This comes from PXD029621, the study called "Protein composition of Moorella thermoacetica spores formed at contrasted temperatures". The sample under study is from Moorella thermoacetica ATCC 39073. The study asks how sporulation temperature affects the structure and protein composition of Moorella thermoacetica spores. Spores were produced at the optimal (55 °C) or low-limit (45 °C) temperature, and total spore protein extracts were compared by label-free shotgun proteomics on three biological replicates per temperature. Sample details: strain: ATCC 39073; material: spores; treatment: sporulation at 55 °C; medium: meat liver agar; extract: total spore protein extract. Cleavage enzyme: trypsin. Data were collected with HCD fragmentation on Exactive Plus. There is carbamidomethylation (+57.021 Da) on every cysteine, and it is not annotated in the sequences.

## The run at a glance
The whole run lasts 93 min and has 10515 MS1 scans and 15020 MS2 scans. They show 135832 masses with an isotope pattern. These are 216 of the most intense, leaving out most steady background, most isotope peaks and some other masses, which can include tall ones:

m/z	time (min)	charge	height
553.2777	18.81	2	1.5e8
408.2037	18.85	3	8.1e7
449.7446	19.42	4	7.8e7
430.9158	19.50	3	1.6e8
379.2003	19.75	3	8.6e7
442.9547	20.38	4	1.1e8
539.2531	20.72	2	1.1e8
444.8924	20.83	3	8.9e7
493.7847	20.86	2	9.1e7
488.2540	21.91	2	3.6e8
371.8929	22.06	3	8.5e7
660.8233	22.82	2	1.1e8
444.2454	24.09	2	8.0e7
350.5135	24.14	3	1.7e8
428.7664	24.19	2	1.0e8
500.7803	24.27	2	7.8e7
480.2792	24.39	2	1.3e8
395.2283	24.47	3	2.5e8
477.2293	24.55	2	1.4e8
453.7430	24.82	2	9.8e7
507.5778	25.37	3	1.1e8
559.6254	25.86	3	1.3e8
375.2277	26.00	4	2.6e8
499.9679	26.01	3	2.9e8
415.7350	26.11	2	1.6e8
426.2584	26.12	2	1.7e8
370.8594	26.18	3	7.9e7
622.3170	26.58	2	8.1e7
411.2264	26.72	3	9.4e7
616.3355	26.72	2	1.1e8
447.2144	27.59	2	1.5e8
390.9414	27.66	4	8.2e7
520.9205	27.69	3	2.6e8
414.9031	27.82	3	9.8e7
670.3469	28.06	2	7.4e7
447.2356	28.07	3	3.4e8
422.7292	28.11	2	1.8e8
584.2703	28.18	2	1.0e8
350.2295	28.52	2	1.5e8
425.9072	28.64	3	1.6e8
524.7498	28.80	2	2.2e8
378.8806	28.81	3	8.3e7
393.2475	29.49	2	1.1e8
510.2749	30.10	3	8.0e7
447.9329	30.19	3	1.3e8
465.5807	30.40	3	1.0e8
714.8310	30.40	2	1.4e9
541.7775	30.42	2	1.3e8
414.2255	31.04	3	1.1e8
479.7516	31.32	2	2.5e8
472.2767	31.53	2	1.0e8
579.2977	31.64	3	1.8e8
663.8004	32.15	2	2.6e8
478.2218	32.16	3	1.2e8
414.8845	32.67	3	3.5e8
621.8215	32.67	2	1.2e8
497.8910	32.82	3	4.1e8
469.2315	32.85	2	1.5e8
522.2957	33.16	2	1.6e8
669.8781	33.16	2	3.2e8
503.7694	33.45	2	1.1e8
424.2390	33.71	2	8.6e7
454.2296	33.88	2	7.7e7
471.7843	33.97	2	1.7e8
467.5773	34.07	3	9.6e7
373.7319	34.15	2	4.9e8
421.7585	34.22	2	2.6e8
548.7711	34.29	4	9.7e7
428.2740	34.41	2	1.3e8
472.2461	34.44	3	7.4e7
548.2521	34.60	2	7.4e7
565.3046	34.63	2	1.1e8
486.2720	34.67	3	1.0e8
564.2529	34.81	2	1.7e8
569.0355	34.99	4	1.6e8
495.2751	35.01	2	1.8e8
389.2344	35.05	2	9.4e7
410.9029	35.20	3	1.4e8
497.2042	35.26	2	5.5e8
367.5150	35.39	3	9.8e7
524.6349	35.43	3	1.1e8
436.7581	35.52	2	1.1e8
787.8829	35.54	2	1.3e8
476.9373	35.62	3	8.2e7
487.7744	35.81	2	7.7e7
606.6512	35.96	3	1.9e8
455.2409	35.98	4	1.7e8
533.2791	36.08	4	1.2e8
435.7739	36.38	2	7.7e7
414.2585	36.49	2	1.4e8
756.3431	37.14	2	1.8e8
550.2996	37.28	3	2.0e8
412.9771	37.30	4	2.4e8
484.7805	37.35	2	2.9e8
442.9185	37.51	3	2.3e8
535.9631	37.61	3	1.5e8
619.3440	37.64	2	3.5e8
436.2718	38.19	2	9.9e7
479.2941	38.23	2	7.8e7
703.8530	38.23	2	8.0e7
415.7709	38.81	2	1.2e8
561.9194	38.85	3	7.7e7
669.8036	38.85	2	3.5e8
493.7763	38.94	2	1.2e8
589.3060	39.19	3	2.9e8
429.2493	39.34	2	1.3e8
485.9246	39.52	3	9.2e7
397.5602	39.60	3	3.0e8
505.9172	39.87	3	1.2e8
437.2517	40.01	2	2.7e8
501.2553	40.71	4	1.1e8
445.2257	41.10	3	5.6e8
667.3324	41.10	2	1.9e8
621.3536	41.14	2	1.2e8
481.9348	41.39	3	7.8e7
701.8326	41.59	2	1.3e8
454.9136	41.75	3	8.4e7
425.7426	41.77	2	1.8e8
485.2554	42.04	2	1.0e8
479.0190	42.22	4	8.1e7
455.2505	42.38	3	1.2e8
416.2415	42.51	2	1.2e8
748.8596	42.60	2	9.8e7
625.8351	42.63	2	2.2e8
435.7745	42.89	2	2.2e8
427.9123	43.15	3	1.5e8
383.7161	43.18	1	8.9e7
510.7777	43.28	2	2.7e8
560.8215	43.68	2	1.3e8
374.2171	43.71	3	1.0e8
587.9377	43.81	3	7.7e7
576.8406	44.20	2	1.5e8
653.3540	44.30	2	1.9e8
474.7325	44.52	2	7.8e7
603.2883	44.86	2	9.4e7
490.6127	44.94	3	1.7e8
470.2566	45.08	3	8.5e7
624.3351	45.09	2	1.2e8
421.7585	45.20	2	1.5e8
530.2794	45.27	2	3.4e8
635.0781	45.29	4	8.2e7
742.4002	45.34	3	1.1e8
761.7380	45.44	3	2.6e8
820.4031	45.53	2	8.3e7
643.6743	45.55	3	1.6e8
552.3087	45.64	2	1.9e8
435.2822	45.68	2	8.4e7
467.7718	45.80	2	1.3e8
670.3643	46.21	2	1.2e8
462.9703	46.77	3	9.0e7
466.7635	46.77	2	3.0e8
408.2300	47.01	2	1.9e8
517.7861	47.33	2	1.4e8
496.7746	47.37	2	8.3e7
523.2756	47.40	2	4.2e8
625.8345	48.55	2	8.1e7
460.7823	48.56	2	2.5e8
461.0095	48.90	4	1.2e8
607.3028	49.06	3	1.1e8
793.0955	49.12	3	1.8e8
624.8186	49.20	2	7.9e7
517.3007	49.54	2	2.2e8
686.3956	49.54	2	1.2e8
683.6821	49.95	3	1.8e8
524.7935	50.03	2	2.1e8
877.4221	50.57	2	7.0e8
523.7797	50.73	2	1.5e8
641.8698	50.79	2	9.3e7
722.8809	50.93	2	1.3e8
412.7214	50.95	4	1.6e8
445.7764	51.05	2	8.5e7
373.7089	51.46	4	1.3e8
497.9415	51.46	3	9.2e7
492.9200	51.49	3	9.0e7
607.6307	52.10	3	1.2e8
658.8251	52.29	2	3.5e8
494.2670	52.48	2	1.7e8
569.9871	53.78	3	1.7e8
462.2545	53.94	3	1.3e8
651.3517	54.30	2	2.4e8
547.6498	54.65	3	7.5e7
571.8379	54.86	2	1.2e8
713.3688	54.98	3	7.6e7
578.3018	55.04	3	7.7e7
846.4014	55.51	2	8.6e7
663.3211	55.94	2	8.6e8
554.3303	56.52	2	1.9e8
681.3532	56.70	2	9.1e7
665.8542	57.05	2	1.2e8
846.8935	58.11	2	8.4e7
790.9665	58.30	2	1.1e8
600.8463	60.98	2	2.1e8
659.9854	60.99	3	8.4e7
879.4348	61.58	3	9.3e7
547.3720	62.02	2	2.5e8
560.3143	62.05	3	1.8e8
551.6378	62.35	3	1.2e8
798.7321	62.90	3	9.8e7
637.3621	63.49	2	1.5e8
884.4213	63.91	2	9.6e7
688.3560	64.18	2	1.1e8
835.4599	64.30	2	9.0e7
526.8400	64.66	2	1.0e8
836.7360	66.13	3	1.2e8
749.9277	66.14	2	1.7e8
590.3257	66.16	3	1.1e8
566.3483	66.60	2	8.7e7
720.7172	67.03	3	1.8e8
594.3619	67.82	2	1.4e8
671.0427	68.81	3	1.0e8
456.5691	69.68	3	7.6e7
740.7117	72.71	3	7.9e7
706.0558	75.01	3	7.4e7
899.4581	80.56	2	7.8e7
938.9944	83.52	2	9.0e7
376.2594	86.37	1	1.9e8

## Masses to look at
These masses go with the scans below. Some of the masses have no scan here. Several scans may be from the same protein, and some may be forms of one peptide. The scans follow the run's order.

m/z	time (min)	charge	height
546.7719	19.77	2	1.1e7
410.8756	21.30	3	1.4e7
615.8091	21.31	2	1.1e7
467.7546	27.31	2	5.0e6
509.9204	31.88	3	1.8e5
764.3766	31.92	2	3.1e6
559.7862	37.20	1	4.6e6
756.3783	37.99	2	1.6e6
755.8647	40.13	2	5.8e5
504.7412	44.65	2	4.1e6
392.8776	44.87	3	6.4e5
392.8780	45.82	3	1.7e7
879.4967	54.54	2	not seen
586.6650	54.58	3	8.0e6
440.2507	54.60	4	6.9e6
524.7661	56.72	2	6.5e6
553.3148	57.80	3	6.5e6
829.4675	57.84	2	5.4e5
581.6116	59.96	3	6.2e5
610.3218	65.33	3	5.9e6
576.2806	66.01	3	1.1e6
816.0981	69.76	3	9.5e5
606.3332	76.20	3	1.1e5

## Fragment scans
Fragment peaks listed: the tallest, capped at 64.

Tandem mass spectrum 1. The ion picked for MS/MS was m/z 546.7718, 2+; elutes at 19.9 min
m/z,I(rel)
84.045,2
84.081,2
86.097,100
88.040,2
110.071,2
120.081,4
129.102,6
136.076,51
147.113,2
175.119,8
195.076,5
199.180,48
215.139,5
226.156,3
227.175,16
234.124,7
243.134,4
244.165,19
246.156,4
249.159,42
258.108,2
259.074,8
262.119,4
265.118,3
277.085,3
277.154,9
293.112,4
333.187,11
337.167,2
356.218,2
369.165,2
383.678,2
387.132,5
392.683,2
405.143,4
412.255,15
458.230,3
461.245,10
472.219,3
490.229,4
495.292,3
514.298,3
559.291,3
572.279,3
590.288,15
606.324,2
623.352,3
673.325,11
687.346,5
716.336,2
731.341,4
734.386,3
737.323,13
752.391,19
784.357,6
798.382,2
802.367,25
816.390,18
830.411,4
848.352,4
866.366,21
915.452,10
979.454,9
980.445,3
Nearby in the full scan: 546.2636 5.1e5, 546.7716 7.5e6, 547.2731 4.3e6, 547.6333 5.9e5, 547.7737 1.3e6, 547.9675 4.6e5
Assignment: LLEM(+15.99)EQSAR - 0.99
Source protein: NADH-quinone oxidoreductase subunit D (nuoD, Q2RJU4)
Peaks accounted for: Imm-E-18 (84.045), Imm-L/I (86.097), y1 (175.119), a2 (199.180), LE-28 internal (215.139), b2 (227.175), LE internal (243.134), y2 (246.156), EQ internal (258.108), EM(+15.99)-18 internal (259.074), EM(+15.99) internal (277.085), y3 (333.187), y6-64(2+) (337.167), b3 (356.218), y6(2+) (369.165), M(+15.99)EQ-18 internal (387.132), M(+15.99)EQ internal (405.143), y8-64(2+) (458.230), y4 (461.245), y8(2+) (490.229), y5-18 (572.279), y5 (590.288), y6-64 (673.325), y6 (737.323), y7-64 (802.367), y7-18 (848.352), y7 (866.366), y8-64 (915.452), y8 (979.454)

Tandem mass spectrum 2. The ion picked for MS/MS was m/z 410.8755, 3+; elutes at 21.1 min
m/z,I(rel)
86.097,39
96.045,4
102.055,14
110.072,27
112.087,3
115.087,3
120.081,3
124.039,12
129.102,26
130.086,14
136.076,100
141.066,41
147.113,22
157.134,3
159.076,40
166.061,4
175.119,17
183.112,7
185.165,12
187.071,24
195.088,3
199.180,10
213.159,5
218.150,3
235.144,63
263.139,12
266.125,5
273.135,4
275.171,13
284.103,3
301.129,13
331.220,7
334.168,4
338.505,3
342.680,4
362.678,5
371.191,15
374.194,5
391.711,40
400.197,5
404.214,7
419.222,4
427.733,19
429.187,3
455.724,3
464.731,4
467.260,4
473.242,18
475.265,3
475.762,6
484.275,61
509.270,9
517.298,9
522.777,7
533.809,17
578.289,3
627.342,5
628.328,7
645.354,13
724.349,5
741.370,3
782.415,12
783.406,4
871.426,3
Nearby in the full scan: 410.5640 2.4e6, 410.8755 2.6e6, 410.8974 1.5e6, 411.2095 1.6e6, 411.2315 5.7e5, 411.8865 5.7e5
Assignment: GEVYHQIEGAK - 0.99
Source protein: NADH-quinone oxidoreductase subunit D (nuoD, Q2RJU4)
Peaks accounted for: Imm-L/I (86.097), Imm-E (102.055), Imm-H (110.072), y1-18 (129.102), y1-17 (130.086), Imm-Y (136.076), y1 (147.113), a2 (159.076), b2 (187.071), y2 (218.150), VY-28 internal (235.144), VY internal (263.139), HQ internal (266.125), YH-28 internal (273.135), y3 (275.171), YH internal (301.129), QIE internal (371.191), y7(2+) (391.711), VYH internal (400.197), y4 (404.214), YHQ internal (429.187), y8-17(2+) (464.731), y8(2+) (473.242), y5 (517.298), y9(2+) (522.777), y10-18(2+) (578.289), y6-18 (627.342), y6-17 (628.328), y6 (645.354), y7 (782.415)

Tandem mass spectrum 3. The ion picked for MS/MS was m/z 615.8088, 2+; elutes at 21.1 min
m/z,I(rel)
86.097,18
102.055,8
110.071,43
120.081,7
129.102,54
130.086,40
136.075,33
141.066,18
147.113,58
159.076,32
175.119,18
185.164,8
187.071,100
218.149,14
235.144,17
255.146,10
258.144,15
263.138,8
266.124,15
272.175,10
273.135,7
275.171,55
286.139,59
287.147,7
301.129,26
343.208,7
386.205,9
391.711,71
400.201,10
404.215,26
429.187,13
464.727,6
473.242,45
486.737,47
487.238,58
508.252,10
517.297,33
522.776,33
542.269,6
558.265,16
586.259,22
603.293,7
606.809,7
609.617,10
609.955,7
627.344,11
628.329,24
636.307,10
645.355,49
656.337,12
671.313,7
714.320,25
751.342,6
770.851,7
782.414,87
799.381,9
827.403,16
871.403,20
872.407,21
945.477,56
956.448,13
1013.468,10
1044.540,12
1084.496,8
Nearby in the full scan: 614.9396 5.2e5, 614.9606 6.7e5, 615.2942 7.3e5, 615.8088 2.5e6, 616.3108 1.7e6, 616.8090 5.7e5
The same neutral mass as scan 2, in a different charge state and at about the same time. The peaks in common include scan 2's y3, y4, y5, y6, y7, y7(2+), y8(2+) and y9(2+).
Assignment: GEVYHQIEGAK - 0.99
Source protein: NADH-quinone oxidoreductase subunit D (nuoD, Q2RJU4)
Peaks accounted for: Imm-L/I (86.097), Imm-E (102.055), Imm-H (110.071), y1-18 (129.102), y1-17 (130.086), Imm-Y (136.075), y1 (147.113), a2 (159.076), b2 (187.071), y2 (218.149), VY-28 internal (235.144), a3 (258.144), VY internal (263.138), HQ internal (266.124), YH-28 internal (273.135), y3 (275.171), b3 (286.139), YH internal (301.129), y4-18 (386.205), y7(2+) (391.711), y4 (404.215), YHQ internal (429.187), y8-17(2+) (464.727), y8(2+) (473.242), HQIE internal (508.252), y5 (517.297), y9(2+) (522.776), YHQI internal (542.269), a5 (558.265), b5 (586.259), precursor-18(2+) (606.809), y6-18 (627.344), y6-17 (628.329), y6 (645.355), b6 (714.320), y7 (782.414), b7 (827.403), y8 (945.477), b8 (956.448), b9 (1013.468), y9 (1044.540), b10 (1084.496)

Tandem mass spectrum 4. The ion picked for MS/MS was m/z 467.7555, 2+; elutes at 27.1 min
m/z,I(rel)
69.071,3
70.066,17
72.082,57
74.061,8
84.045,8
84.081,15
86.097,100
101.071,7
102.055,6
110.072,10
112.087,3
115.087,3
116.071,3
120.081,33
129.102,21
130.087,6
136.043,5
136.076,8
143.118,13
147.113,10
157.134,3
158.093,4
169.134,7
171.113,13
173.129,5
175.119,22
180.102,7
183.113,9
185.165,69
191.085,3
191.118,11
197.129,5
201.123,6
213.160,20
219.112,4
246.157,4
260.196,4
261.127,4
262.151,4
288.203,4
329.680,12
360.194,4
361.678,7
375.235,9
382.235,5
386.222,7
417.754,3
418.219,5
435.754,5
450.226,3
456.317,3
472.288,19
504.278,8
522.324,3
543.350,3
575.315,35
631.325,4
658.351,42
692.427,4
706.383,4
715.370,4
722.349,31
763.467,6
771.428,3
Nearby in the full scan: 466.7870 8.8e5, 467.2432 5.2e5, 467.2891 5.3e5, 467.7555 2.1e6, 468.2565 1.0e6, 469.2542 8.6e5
Assignment: VIM(+15.99)AELSR - 0.99
Source protein: NADH-quinone oxidoreductase subunit D (nuoD, Q2RJU4)
Peaks accounted for: Imm-V (72.082), Imm-E-18 (84.045), Imm-L/I (86.097), Imm-E (102.055), Imm-R-17 (112.087), y1-17 (158.093), LS-28 internal (173.129), y1 (175.119), LS-18 internal (183.113), a2 (185.165), LS internal (201.123), b2 (213.160), IM(+15.99) internal (261.127), y2 (262.151), y6-64(2+) (329.680), b3 (360.194), y6(2+) (361.678), y3 (375.235), y7-64(2+) (386.222), y7(2+) (418.219), precursor-64(2+) (435.754), y4 (504.278), y5 (575.315), y6-64 (658.351), y6 (722.349)

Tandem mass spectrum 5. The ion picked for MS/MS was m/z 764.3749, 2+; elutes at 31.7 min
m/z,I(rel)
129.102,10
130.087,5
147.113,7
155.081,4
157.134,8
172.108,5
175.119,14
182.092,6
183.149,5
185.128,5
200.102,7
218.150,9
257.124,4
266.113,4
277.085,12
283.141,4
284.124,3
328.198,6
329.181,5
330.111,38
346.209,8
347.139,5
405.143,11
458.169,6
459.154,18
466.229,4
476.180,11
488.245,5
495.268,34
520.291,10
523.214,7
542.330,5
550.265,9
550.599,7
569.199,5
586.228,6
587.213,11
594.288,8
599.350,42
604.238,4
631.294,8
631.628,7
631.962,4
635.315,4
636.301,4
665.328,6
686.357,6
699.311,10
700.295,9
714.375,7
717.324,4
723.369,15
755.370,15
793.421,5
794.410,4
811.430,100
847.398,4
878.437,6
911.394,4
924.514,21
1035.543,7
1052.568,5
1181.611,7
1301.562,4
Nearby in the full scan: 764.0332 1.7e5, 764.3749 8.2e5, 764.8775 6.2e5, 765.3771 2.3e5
Assignment: QAM(+15.99)EQLPDGPVQAK - 0.99
Source protein: NADH-quinone oxidoreductase subunit D (nuoD, Q2RJU4)
Peaks accounted for: y1-18 (129.102), y1-17 (130.087), y1 (147.113), GP internal (155.081), a2 (172.108), b2-18 (182.092), b2 (200.102), y2 (218.150), M(+15.99)E internal (277.085), b3-64 (283.141), y3-18 (328.198), y3-17 (329.181), b3-17 (330.111), y3 (346.209), b3 (347.139), M(+15.99)EQ internal (405.143), b4-18 (458.169), b4-17 (459.154), PDGPV internal (466.229), b4 (476.180), y5 (542.330), b5-18 (586.228), b5-17 (587.213), PDGPVQ internal (594.288), y6 (599.350), b5 (604.238), b6-18 (699.311), b6-17 (700.295), y7 (714.375), b6 (717.324), precursor-18(2+) (755.370), y8-18 (793.421), y8-17 (794.410), y8 (811.430), b8-18 (911.394), y9 (924.514), y10-17 (1035.543), y10 (1052.568), y11 (1181.611)

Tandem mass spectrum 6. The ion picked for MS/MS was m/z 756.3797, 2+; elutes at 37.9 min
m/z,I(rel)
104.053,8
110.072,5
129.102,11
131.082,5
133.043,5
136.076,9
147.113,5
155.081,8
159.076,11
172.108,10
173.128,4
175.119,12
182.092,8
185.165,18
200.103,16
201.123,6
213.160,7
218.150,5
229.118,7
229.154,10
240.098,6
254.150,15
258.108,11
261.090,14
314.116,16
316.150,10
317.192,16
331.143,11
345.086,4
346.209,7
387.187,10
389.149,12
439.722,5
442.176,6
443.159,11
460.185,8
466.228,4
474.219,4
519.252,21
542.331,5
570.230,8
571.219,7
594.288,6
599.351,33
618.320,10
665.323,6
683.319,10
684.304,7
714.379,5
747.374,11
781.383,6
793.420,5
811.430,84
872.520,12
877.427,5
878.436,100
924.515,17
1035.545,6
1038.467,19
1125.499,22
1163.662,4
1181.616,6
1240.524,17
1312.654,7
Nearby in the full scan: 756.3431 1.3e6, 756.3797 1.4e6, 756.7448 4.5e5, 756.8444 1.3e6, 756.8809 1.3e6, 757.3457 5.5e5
Relative to scan 5, this peptide measures about 15.99 Da lighter. The peaks in common include scan 5's y2, y3, y5, y6, y7, y8, y9 and y11. Moved by the same mass: scan 5's b3 to 331.143, b4 to 460.185.
Assignment: QAMEQLPDGPVQAK - 0.99
Source protein: NADH-quinone oxidoreductase subunit D (nuoD, Q2RJU4)
Peaks accounted for: Imm-M (104.053), y1-18 (129.102), y1 (147.113), GP internal (155.081), a2 (172.108), b2-18 (182.092), b2 (200.103), y2-17 (201.123), y2 (218.150), EQ-18 internal (240.098), GPV internal (254.150), EQ internal (258.108), ME internal (261.090), b3-17 (314.116), b3 (331.143), y3 (346.209), MEQ internal (389.149), b4-18 (442.176), b4-17 (443.159), b4 (460.185), PDGPV internal (466.228), y5 (542.331), b5-18 (570.230), b5-17 (571.219), PDGPVQ internal (594.288), y6 (599.351), b6-18 (683.319), b6-17 (684.304), y7 (714.379), precursor-18(2+) (747.374), y8-18 (793.420), y8 (811.430), y9 (924.515), y10-17 (1035.545), y11 (1181.616), y12 (1312.654)
Likely interfering peptide: ASLDSCPYVSDAAR (2+, m/z 756.34): b2 (159.076), y1 (175.119), y3 (317.192), b4 (387.187), b5 (474.219), y5 (519.252), y6 (618.320), y7 (781.383), y8 (878.436), y9 (1038.467), y10 (1125.499), y11 (1240.524)

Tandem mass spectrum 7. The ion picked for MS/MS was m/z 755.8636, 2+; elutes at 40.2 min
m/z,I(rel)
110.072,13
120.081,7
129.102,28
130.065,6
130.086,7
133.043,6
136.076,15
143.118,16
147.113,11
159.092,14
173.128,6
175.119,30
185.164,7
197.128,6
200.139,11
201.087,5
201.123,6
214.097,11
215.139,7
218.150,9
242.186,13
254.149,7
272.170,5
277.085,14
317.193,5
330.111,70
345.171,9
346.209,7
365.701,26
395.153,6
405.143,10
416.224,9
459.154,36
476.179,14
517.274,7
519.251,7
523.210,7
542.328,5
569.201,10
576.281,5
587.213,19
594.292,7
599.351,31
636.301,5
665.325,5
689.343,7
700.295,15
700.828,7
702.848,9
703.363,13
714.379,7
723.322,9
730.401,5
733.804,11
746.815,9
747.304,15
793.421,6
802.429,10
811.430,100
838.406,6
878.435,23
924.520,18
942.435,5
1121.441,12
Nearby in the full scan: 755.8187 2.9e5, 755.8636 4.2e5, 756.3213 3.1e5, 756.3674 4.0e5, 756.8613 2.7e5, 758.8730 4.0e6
Against scan 5, the neutral mass is about 17.02 Da lighter. Shared peaks include that scan's y1, y2, y3, y5, y6, y7, y8 and y9. Shifted by that mass: scan 5's b3 to 330.111, b4 to 459.154, b5 to 587.213, b6 to 700.295.
Assignment: (-17.03)-QAM(+15.99)EQLPDGPVQAK - 0.99
Source protein: NADH-quinone oxidoreductase subunit D (nuoD, Q2RJU4)
Peaks accounted for: y1-18 (129.102), y1-17 (130.086), y1 (147.113), PV internal (197.128), y2-18 (200.139), y2-17 (201.123), y2 (218.150), GPV internal (254.149), M(+15.99)E internal (277.085), b3 (330.111), y3 (346.209), b4-64 (395.153), M(+15.99)EQ internal (405.143), b4 (459.154), AM(+15.99)EQ internal (476.179), b5-64 (523.210), y5 (542.328), b5-18 (569.201), b5 (587.213), PDGPVQ internal (594.292), y6 (599.351), b6-64 (636.301), b6 (700.295), y7 (714.379), y8-18 (793.421), y8 (811.430), y9 (924.520)

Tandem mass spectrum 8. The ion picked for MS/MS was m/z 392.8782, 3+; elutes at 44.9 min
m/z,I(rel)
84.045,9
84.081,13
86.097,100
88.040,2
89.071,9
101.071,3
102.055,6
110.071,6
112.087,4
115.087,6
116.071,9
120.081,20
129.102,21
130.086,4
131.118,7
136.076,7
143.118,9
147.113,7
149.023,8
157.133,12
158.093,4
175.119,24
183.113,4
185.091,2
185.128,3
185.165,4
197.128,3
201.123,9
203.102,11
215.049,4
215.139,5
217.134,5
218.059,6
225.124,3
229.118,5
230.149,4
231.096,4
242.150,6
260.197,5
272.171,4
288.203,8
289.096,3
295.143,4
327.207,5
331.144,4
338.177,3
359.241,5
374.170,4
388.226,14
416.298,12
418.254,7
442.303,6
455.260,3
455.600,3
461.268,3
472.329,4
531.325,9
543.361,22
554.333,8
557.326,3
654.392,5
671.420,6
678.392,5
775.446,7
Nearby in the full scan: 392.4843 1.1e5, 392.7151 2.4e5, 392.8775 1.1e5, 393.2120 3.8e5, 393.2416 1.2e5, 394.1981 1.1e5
Assignment: ACGLPFDLRK - 0.99
Source protein: NADH-quinone oxidoreductase subunit D (nuoD, Q2RJU4)
Peaks accounted for: Imm-K-17 (84.081), Imm-L/I (86.097), Imm-D (88.040), Imm-R-17 (112.087), Imm-F (120.081), y1-18 (129.102), y1-17 (130.086), y1 (147.113), b3 (289.096), CGL internal (331.144), y6(2+) (388.226), y3 (416.298), y4 (531.325), y5 (678.392), y6 (775.446)

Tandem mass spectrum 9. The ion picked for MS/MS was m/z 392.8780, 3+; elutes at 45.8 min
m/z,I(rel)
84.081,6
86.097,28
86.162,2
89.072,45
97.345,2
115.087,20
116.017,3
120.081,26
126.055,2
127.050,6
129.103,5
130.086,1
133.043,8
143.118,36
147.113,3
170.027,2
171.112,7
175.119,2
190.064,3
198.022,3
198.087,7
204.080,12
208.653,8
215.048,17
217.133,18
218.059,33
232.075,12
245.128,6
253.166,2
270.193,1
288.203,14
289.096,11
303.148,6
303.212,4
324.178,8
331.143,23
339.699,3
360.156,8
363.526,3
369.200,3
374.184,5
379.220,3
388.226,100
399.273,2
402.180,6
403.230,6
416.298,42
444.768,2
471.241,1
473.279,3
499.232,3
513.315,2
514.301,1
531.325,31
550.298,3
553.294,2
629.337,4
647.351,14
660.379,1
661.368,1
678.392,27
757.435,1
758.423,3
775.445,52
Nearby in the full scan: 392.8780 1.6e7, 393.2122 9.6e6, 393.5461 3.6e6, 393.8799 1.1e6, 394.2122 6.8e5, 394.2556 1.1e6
Same precursor as scan 8. Recurring here: scan 8's b3, y1, y3, y4, y5, y6 and y6(2+).
Assignment: ACGLPFDLRK - 0.99
Source protein: NADH-quinone oxidoreductase subunit D (nuoD, Q2RJU4)
Peaks accounted for: Imm-K-17 (84.081), Imm-L/I (86.097), Imm-F (120.081), y1-18 (129.103), y1-17 (130.086), Imm-C(cam) (133.043), GL-28 internal (143.118), y1 (147.113), GL internal (171.112), CG-28 internal (190.064), a2 (204.080), y3(2+) (208.653), PF-28 internal (217.133), CG internal (218.059), b2 (232.075), PF internal (245.128), LR internal (270.193), b3 (289.096), y2 (303.212), CGL internal (331.143), y5(2+) (339.699), PFD internal (360.156), y9(3+) (369.200), a4 (374.184), y6-18(2+) (379.220), y6(2+) (388.226), y3-17 (399.273), b4 (402.180), y3 (416.298), y7(2+) (444.768), a5 (471.241), y8(2+) (473.279), b5 (499.232), y4-18 (513.315), y4-17 (514.301), y4 (531.325), y9(2+) (553.294), PFDLR internal (629.337), y5-18 (660.379), y5-17 (661.368), y5 (678.392), y6-18 (757.435), y6-17 (758.423), y6 (775.445)

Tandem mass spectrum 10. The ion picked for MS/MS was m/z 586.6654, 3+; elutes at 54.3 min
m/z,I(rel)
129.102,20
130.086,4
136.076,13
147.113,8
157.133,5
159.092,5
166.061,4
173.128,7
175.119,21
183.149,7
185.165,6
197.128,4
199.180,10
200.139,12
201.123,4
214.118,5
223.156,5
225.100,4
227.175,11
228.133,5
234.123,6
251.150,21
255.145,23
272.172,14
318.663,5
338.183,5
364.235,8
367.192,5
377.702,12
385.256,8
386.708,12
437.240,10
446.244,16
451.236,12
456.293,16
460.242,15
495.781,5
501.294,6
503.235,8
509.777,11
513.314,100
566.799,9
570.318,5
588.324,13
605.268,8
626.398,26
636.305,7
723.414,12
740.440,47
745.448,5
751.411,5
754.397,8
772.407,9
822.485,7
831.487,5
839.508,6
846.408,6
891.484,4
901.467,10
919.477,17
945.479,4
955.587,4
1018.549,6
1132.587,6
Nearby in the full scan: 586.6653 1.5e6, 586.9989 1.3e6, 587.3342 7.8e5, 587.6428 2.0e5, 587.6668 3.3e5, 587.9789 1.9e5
Assignment: LHIHSPSFVNLGALPR - 0.99
Source protein: NADH-quinone oxidoreductase subunit D (nuoD, Q2RJU4)
Peaks accounted for: y1 (175.119), NL-28 internal (200.139), VN internal (214.118), a2 (223.156), HS internal (225.100), NL internal (228.133), b2 (251.150), y2-17 (255.145), y2 (272.172), IHS internal (338.183), b3 (364.235), b7-18(2+) (377.702), y3 (385.256), b7(2+) (386.708), b8-18(2+) (451.236), y4 (456.293), b8(2+) (460.242), b4 (501.294), b9(2+) (509.777), y5 (513.314), b10(2+) (566.799), b5-18 (570.318), b5 (588.324), y6 (626.398), y7-17 (723.414), y7 (740.440), b7-18 (754.397), b7 (772.407), y8-17 (822.485), y8 (839.508), a8 (891.484), b8-18 (901.467), b8 (919.477), b9 (1018.549), b10 (1132.587)

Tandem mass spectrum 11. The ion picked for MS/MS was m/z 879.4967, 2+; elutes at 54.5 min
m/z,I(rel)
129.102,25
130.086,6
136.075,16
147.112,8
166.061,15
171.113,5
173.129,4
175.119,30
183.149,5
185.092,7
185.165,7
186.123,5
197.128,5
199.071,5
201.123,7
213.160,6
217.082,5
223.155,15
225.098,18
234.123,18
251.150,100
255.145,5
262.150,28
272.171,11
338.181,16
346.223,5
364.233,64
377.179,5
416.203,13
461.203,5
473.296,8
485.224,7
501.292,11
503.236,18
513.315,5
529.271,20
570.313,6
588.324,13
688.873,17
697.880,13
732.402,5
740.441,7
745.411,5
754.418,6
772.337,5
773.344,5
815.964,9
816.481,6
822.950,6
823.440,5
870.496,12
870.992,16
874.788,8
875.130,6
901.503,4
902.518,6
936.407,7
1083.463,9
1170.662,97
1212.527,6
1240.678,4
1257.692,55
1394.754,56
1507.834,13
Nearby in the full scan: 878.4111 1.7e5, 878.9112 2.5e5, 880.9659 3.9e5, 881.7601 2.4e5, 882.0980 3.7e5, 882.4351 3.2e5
Same neutral mass as scan 10, at another charge and at about the same time. Recurring here: scan 10's b2, b3, b4, b5, y1, y2, y5 and y7.
Assignment: LHIHSPSFVNLGALPR - 0.99
Source protein: NADH-quinone oxidoreductase subunit D (nuoD, Q2RJU4)
Peaks accounted for: LG internal (171.113), y1 (175.119), SP internal (185.092), a2 (223.155), HS internal (225.098), b2 (251.150), y2-17 (255.145), y2 (272.171), IHS internal (338.181), b3-18 (346.223), b3 (364.233), a4 (473.296), b4 (501.292), y5 (513.315), b5-18 (570.313), b5 (588.324), y13-18(2+) (688.873), y13(2+) (697.880), y7 (740.441), y14-18(2+) (745.411), y14(2+) (754.418), y15(2+) (822.950), y11 (1170.662), y12 (1257.692), y13 (1394.754), y14 (1507.834)

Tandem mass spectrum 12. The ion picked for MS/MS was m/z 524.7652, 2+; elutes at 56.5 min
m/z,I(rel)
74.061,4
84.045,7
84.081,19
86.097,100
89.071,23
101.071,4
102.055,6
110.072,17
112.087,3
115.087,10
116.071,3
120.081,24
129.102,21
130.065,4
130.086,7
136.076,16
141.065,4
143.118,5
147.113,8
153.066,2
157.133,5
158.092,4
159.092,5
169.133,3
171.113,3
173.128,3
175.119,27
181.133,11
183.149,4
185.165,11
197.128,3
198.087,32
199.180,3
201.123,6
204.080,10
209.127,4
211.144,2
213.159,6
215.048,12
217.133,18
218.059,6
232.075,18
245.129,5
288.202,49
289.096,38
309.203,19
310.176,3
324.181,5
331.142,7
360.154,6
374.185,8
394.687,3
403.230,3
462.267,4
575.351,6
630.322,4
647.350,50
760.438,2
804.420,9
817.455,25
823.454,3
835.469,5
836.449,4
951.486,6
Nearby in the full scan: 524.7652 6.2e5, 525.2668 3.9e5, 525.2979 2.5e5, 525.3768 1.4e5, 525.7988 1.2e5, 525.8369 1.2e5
Against scan 9, the neutral mass is about 128.10 Da lighter. Recurring here: that scan's b2 and b3. Shifted by that mass, divided by the ion's charge: scan 9's y2 to 175.119 (y1 here), y3 to 288.202 (y2 here), y4 to 403.230 (y3 here), y6 to 647.350 (y5 here), y6(2+) to 324.181 (y5(2+) here).
Assignment: ACGLPFDLR - 0.99
Source protein: NADH-quinone oxidoreductase subunit D (nuoD, Q2RJU4)
Peaks accounted for: Imm-L/I (86.097), Imm-R-17 (112.087), Imm-F (120.081), GL-28 internal (143.118), y1-17 (158.092), GL internal (171.113), y1 (175.119), LP-28 internal (183.149), a2 (204.080), LP internal (211.144), PF-28 internal (217.133), CG internal (218.059), b2 (232.075), PF internal (245.129), y2 (288.202), b3 (289.096), y5(2+) (324.181), CGL internal (331.142), PFD internal (360.154), y3 (403.230), y5-17 (630.322), y5 (647.350), y6 (760.438), y7 (817.455)

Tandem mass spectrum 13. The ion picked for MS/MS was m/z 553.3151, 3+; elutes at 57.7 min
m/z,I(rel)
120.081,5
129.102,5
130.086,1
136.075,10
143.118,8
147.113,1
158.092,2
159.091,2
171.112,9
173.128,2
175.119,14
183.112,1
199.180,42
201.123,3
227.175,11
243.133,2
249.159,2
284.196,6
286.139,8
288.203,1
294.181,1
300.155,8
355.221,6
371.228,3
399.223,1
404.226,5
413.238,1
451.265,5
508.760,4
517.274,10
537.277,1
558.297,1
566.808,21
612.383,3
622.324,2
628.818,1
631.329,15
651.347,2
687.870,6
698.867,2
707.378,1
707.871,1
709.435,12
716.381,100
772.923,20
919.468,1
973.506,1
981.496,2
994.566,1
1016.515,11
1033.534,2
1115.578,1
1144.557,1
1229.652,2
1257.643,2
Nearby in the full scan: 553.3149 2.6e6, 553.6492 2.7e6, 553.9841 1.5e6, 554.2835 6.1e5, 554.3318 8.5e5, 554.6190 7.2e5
Assignment: LLGLEVPERAEYLR - 0.99
Source protein: NADH-quinone oxidoreductase subunit D (nuoD, Q2RJU4)
Peaks accounted for: Imm-Y (136.075), LG-28 internal (143.118), y1-17 (158.092), LG internal (171.112), y1 (175.119), a2 (199.180), b2 (227.175), LE internal (243.133), b3 (284.196), y2 (288.203), GLE internal (300.155), GLEV internal (399.223), y6(2+) (404.226), LGLE internal (413.238), y3 (451.265), y8-17(2+) (508.760), y8(2+) (517.274), y9-17(2+) (558.297), y9(2+) (566.808), y10-18(2+) (622.324), y10(2+) (631.329), y5 (651.347), y11(2+) (687.870), y12-18(2+) (707.378), y12-17(2+) (707.871), y12(2+) (716.381), y13(2+) (772.923), y7-17 (919.468), y8-17 (1016.515), y8 (1033.534), y9-17 (1115.578)

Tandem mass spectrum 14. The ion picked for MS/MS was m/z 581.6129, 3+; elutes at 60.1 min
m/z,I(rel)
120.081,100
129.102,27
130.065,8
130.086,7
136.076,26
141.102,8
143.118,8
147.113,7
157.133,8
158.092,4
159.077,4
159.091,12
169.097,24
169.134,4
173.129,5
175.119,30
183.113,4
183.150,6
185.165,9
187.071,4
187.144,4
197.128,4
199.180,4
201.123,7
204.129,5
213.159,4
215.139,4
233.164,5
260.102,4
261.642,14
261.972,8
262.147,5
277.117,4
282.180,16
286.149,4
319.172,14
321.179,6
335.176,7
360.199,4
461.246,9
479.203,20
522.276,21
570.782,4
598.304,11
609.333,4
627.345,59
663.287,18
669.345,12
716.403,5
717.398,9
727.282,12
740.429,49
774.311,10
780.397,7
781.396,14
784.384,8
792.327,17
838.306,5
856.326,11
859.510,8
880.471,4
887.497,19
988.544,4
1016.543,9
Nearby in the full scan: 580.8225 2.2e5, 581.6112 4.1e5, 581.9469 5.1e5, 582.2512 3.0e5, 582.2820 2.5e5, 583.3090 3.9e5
Assignment: ERILDLFEM(+15.99)TCGSR - 0.99
Source protein: NADH-quinone oxidoreductase subunit D (nuoD, Q2RJU4)
Peaks accounted for: Imm-F (120.081), y1-17 (158.092), y1 (175.119), y2 (262.147), FE internal (277.117), b2 (286.149), y3 (319.172), y4 (479.203), b5-18 (609.333), b5 (627.345), y6-64 (663.287), y6 (727.282), b6 (740.429), y7-64 (792.327), y7 (856.326), b7 (887.497), a8 (988.544), b8 (1016.543)

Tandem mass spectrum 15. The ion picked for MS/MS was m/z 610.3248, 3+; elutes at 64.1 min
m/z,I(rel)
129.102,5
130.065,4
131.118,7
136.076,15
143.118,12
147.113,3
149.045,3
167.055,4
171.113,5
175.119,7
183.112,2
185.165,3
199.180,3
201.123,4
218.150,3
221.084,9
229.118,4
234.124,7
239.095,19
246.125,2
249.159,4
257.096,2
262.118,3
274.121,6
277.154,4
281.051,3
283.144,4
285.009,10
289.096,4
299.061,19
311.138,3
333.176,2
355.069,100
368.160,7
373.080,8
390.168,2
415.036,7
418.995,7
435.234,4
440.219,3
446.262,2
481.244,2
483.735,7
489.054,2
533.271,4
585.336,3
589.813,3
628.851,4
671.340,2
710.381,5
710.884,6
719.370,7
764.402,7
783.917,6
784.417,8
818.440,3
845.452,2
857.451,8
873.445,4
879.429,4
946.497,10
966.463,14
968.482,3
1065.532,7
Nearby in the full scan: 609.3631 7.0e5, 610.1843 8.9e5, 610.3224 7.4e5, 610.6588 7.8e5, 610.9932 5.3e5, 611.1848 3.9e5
Assignment: GILGFYLVSDGGSKPYR - 0.99
Source protein: NADH-quinone oxidoreductase subunit D (nuoD, Q2RJU4)
Peaks accounted for: Imm-Y (136.076), a2 (143.118), b2 (171.113), y1 (175.119), GFY internal (368.160), y3 (435.234), y8(2+) (440.219), LGFY internal (481.244), y9(2+) (483.735), y10(2+) (533.271), y11(2+) (589.813), y12(2+) (671.340), y7 (764.402), y8 (879.429), y9 (966.463), y10 (1065.532)

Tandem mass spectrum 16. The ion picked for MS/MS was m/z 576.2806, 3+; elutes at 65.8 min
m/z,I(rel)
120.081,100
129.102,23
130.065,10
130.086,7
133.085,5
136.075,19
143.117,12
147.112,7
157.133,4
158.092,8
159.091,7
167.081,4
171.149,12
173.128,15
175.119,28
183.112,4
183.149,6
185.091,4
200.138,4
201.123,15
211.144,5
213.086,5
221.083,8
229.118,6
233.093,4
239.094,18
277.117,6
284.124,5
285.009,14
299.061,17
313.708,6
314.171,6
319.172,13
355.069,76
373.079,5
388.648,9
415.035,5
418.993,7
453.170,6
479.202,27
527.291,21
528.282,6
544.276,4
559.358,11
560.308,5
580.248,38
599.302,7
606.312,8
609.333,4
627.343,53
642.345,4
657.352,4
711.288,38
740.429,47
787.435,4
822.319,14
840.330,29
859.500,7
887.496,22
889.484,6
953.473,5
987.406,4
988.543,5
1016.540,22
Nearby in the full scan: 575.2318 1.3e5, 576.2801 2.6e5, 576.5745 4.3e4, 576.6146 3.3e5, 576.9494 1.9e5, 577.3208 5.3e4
Compared with scan 14, the neutral mass is about 16.00 Da lighter. Recurring here: scan 14's b5, b6, b7, b8, y1, y3 and y4. Shifted by that mass: scan 14's y6 to 711.288, y7 to 840.330.
Assignment: ERILDLFEMTCGSR - 0.99
Source protein: NADH-quinone oxidoreductase subunit D (nuoD, Q2RJU4)
Peaks accounted for: Imm-F (120.081), y1-17 (158.092), y1 (175.119), LD-28 internal (201.123), LD internal (229.118), MT internal (233.093), FE internal (277.117), y3 (319.172), y4 (479.202), y5 (580.248), b5-18 (609.333), b5 (627.343), y6 (711.288), b6 (740.429), y7-18 (822.319), y7 (840.330), a7 (859.500), b7 (887.496), y8 (987.406), a8 (988.543), b8 (1016.540)

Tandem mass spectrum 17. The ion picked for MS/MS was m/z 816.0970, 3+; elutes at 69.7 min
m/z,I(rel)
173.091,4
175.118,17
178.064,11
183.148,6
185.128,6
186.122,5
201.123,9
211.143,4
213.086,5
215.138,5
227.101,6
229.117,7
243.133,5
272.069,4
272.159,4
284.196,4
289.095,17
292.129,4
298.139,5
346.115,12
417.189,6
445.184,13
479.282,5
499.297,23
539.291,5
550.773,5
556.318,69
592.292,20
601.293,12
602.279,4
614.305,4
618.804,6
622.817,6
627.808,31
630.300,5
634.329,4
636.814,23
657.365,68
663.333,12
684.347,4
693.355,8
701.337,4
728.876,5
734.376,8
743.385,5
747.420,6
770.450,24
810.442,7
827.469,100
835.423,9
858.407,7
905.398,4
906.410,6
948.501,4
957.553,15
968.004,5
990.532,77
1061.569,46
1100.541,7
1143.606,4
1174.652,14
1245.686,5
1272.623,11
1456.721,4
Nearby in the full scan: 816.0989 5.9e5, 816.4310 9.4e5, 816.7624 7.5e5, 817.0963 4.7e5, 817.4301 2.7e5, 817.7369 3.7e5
Assignment: CQGVGKIDLETALAYGITGPNLR - 0.99
Source protein: NADH-quinone oxidoreductase subunit D (nuoD, Q2RJU4)
Peaks accounted for: TA internal (173.091), y1 (175.118), AL internal (185.128), GK internal (186.122), ID-28 internal (201.123), IT internal (215.138), ID internal (229.117), LE internal (243.133), b2-17 (272.069), GIT internal (272.159), b2 (289.095), AYG internal (292.129), b3 (346.115), a4 (417.189), b4 (445.184), y4 (499.297), y5-17 (539.291), b10(2+) (550.773), y5 (556.318), b11-18(2+) (592.292), b11(2+) (601.293), b12-18(2+) (627.808), b6 (630.300), b12(2+) (636.814), y6 (657.365), b13-18(2+) (684.347), b13(2+) (693.355), b14(2+) (728.876), b7 (743.385), y7 (770.450), y8-17 (810.442), y8 (827.469), b8 (858.407), y9 (990.532), y10 (1061.569), b10 (1100.541), y11 (1174.652), y12 (1245.686), b12 (1272.623)

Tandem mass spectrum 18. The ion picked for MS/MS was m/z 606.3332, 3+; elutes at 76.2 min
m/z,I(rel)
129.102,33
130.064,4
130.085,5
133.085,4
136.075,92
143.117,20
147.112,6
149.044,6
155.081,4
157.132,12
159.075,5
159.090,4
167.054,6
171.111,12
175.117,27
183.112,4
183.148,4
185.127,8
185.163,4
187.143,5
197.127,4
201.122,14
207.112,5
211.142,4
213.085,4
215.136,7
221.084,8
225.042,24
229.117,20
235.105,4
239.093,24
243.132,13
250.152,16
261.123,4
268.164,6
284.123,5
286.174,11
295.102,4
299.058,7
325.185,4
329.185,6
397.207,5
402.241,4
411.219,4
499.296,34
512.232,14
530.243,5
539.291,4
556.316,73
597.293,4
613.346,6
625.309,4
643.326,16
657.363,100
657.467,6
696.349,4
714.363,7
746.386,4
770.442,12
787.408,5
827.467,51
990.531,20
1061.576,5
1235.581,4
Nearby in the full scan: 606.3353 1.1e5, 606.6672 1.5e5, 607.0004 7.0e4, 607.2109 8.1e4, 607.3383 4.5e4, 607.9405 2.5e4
Compared with scan 17, the neutral mass is about 629.29 Da lighter. The peaks in common include that scan's y1, y4, y5, y6, y7, y8, y9 and y10. Moved by the same mass: scan 17's b8 to 229.117 (b2 here), b12 to 643.326 (b6 here).
Assignment: IDLETALAYGITGPNLR - 0.99
Source protein: NADH-quinone oxidoreductase subunit D (nuoD, Q2RJU4)
Peaks accounted for: Imm-Y (136.075), GI-28 internal (143.117), GP internal (155.081), AL-28 internal (157.132), TG internal (159.075), GI internal (171.111), y1 (175.117), AL internal (185.127), IT-28 internal (187.143), IT-18 internal (197.127), a2 (201.122), AY-28 internal (207.112), IT internal (215.136), b2 (229.117), AY internal (235.105), LE internal (243.132), y4(2+) (250.152), TAL-18 internal (268.164), TAL internal (286.174), PNL internal (325.185), y6(2+) (329.185), y3 (402.241), y4 (499.296), y5-17 (539.291), y5 (556.316), b6-18 (625.309), b6 (643.326), y6 (657.363), y7 (770.442), y8 (827.467), y9 (990.531), y10 (1061.576)

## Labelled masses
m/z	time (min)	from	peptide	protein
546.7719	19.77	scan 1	LLEM(+15.99)EQSAR	nuoD
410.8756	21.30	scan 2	GEVYHQIEGAK	nuoD
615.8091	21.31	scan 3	GEVYHQIEGAK	nuoD
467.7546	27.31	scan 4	VIM(+15.99)AELSR	nuoD
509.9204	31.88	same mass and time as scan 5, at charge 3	QAM(+15.99)EQLPDGPVQAK	nuoD
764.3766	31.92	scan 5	QAM(+15.99)EQLPDGPVQAK	nuoD
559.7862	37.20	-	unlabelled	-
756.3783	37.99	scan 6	QAMEQLPDGPVQAK	nuoD
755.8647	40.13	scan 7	(-17.03)-QAM(+15.99)EQLPDGPVQAK	nuoD
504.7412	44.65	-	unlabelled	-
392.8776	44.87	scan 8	ACGLPFDLRK	nuoD
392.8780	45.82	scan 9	ACGLPFDLRK	nuoD
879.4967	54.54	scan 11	LHIHSPSFVNLGALPR	nuoD
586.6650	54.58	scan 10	LHIHSPSFVNLGALPR	nuoD
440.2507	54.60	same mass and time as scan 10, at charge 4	LHIHSPSFVNLGALPR	nuoD
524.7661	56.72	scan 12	ACGLPFDLR	nuoD
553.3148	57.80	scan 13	LLGLEVPERAEYLR	nuoD
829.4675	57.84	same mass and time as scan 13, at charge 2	LLGLEVPERAEYLR	nuoD
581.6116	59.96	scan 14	ERILDLFEM(+15.99)TCGSR	nuoD
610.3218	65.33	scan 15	GILGFYLVSDGGSKPYR	nuoD
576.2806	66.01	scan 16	ERILDLFEMTCGSR	nuoD
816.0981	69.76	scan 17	CQGVGKIDLETALAYGITGPNLR	nuoD
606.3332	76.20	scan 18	IDLETALAYGITGPNLR	nuoD

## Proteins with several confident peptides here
- Scans 1, 2, 3, 4, 5, 6, 7, 8, 9, 10, 11, 12, 13, 14, 15, 16, 17 and 18: 12 peptides of NADH-quinone oxidoreductase subunit D (nuoD, Q2RJU4). These scans cover residues 91-112, 141-154, 205-237, 267-275, 279-292 and 302-345 of its 371 residues.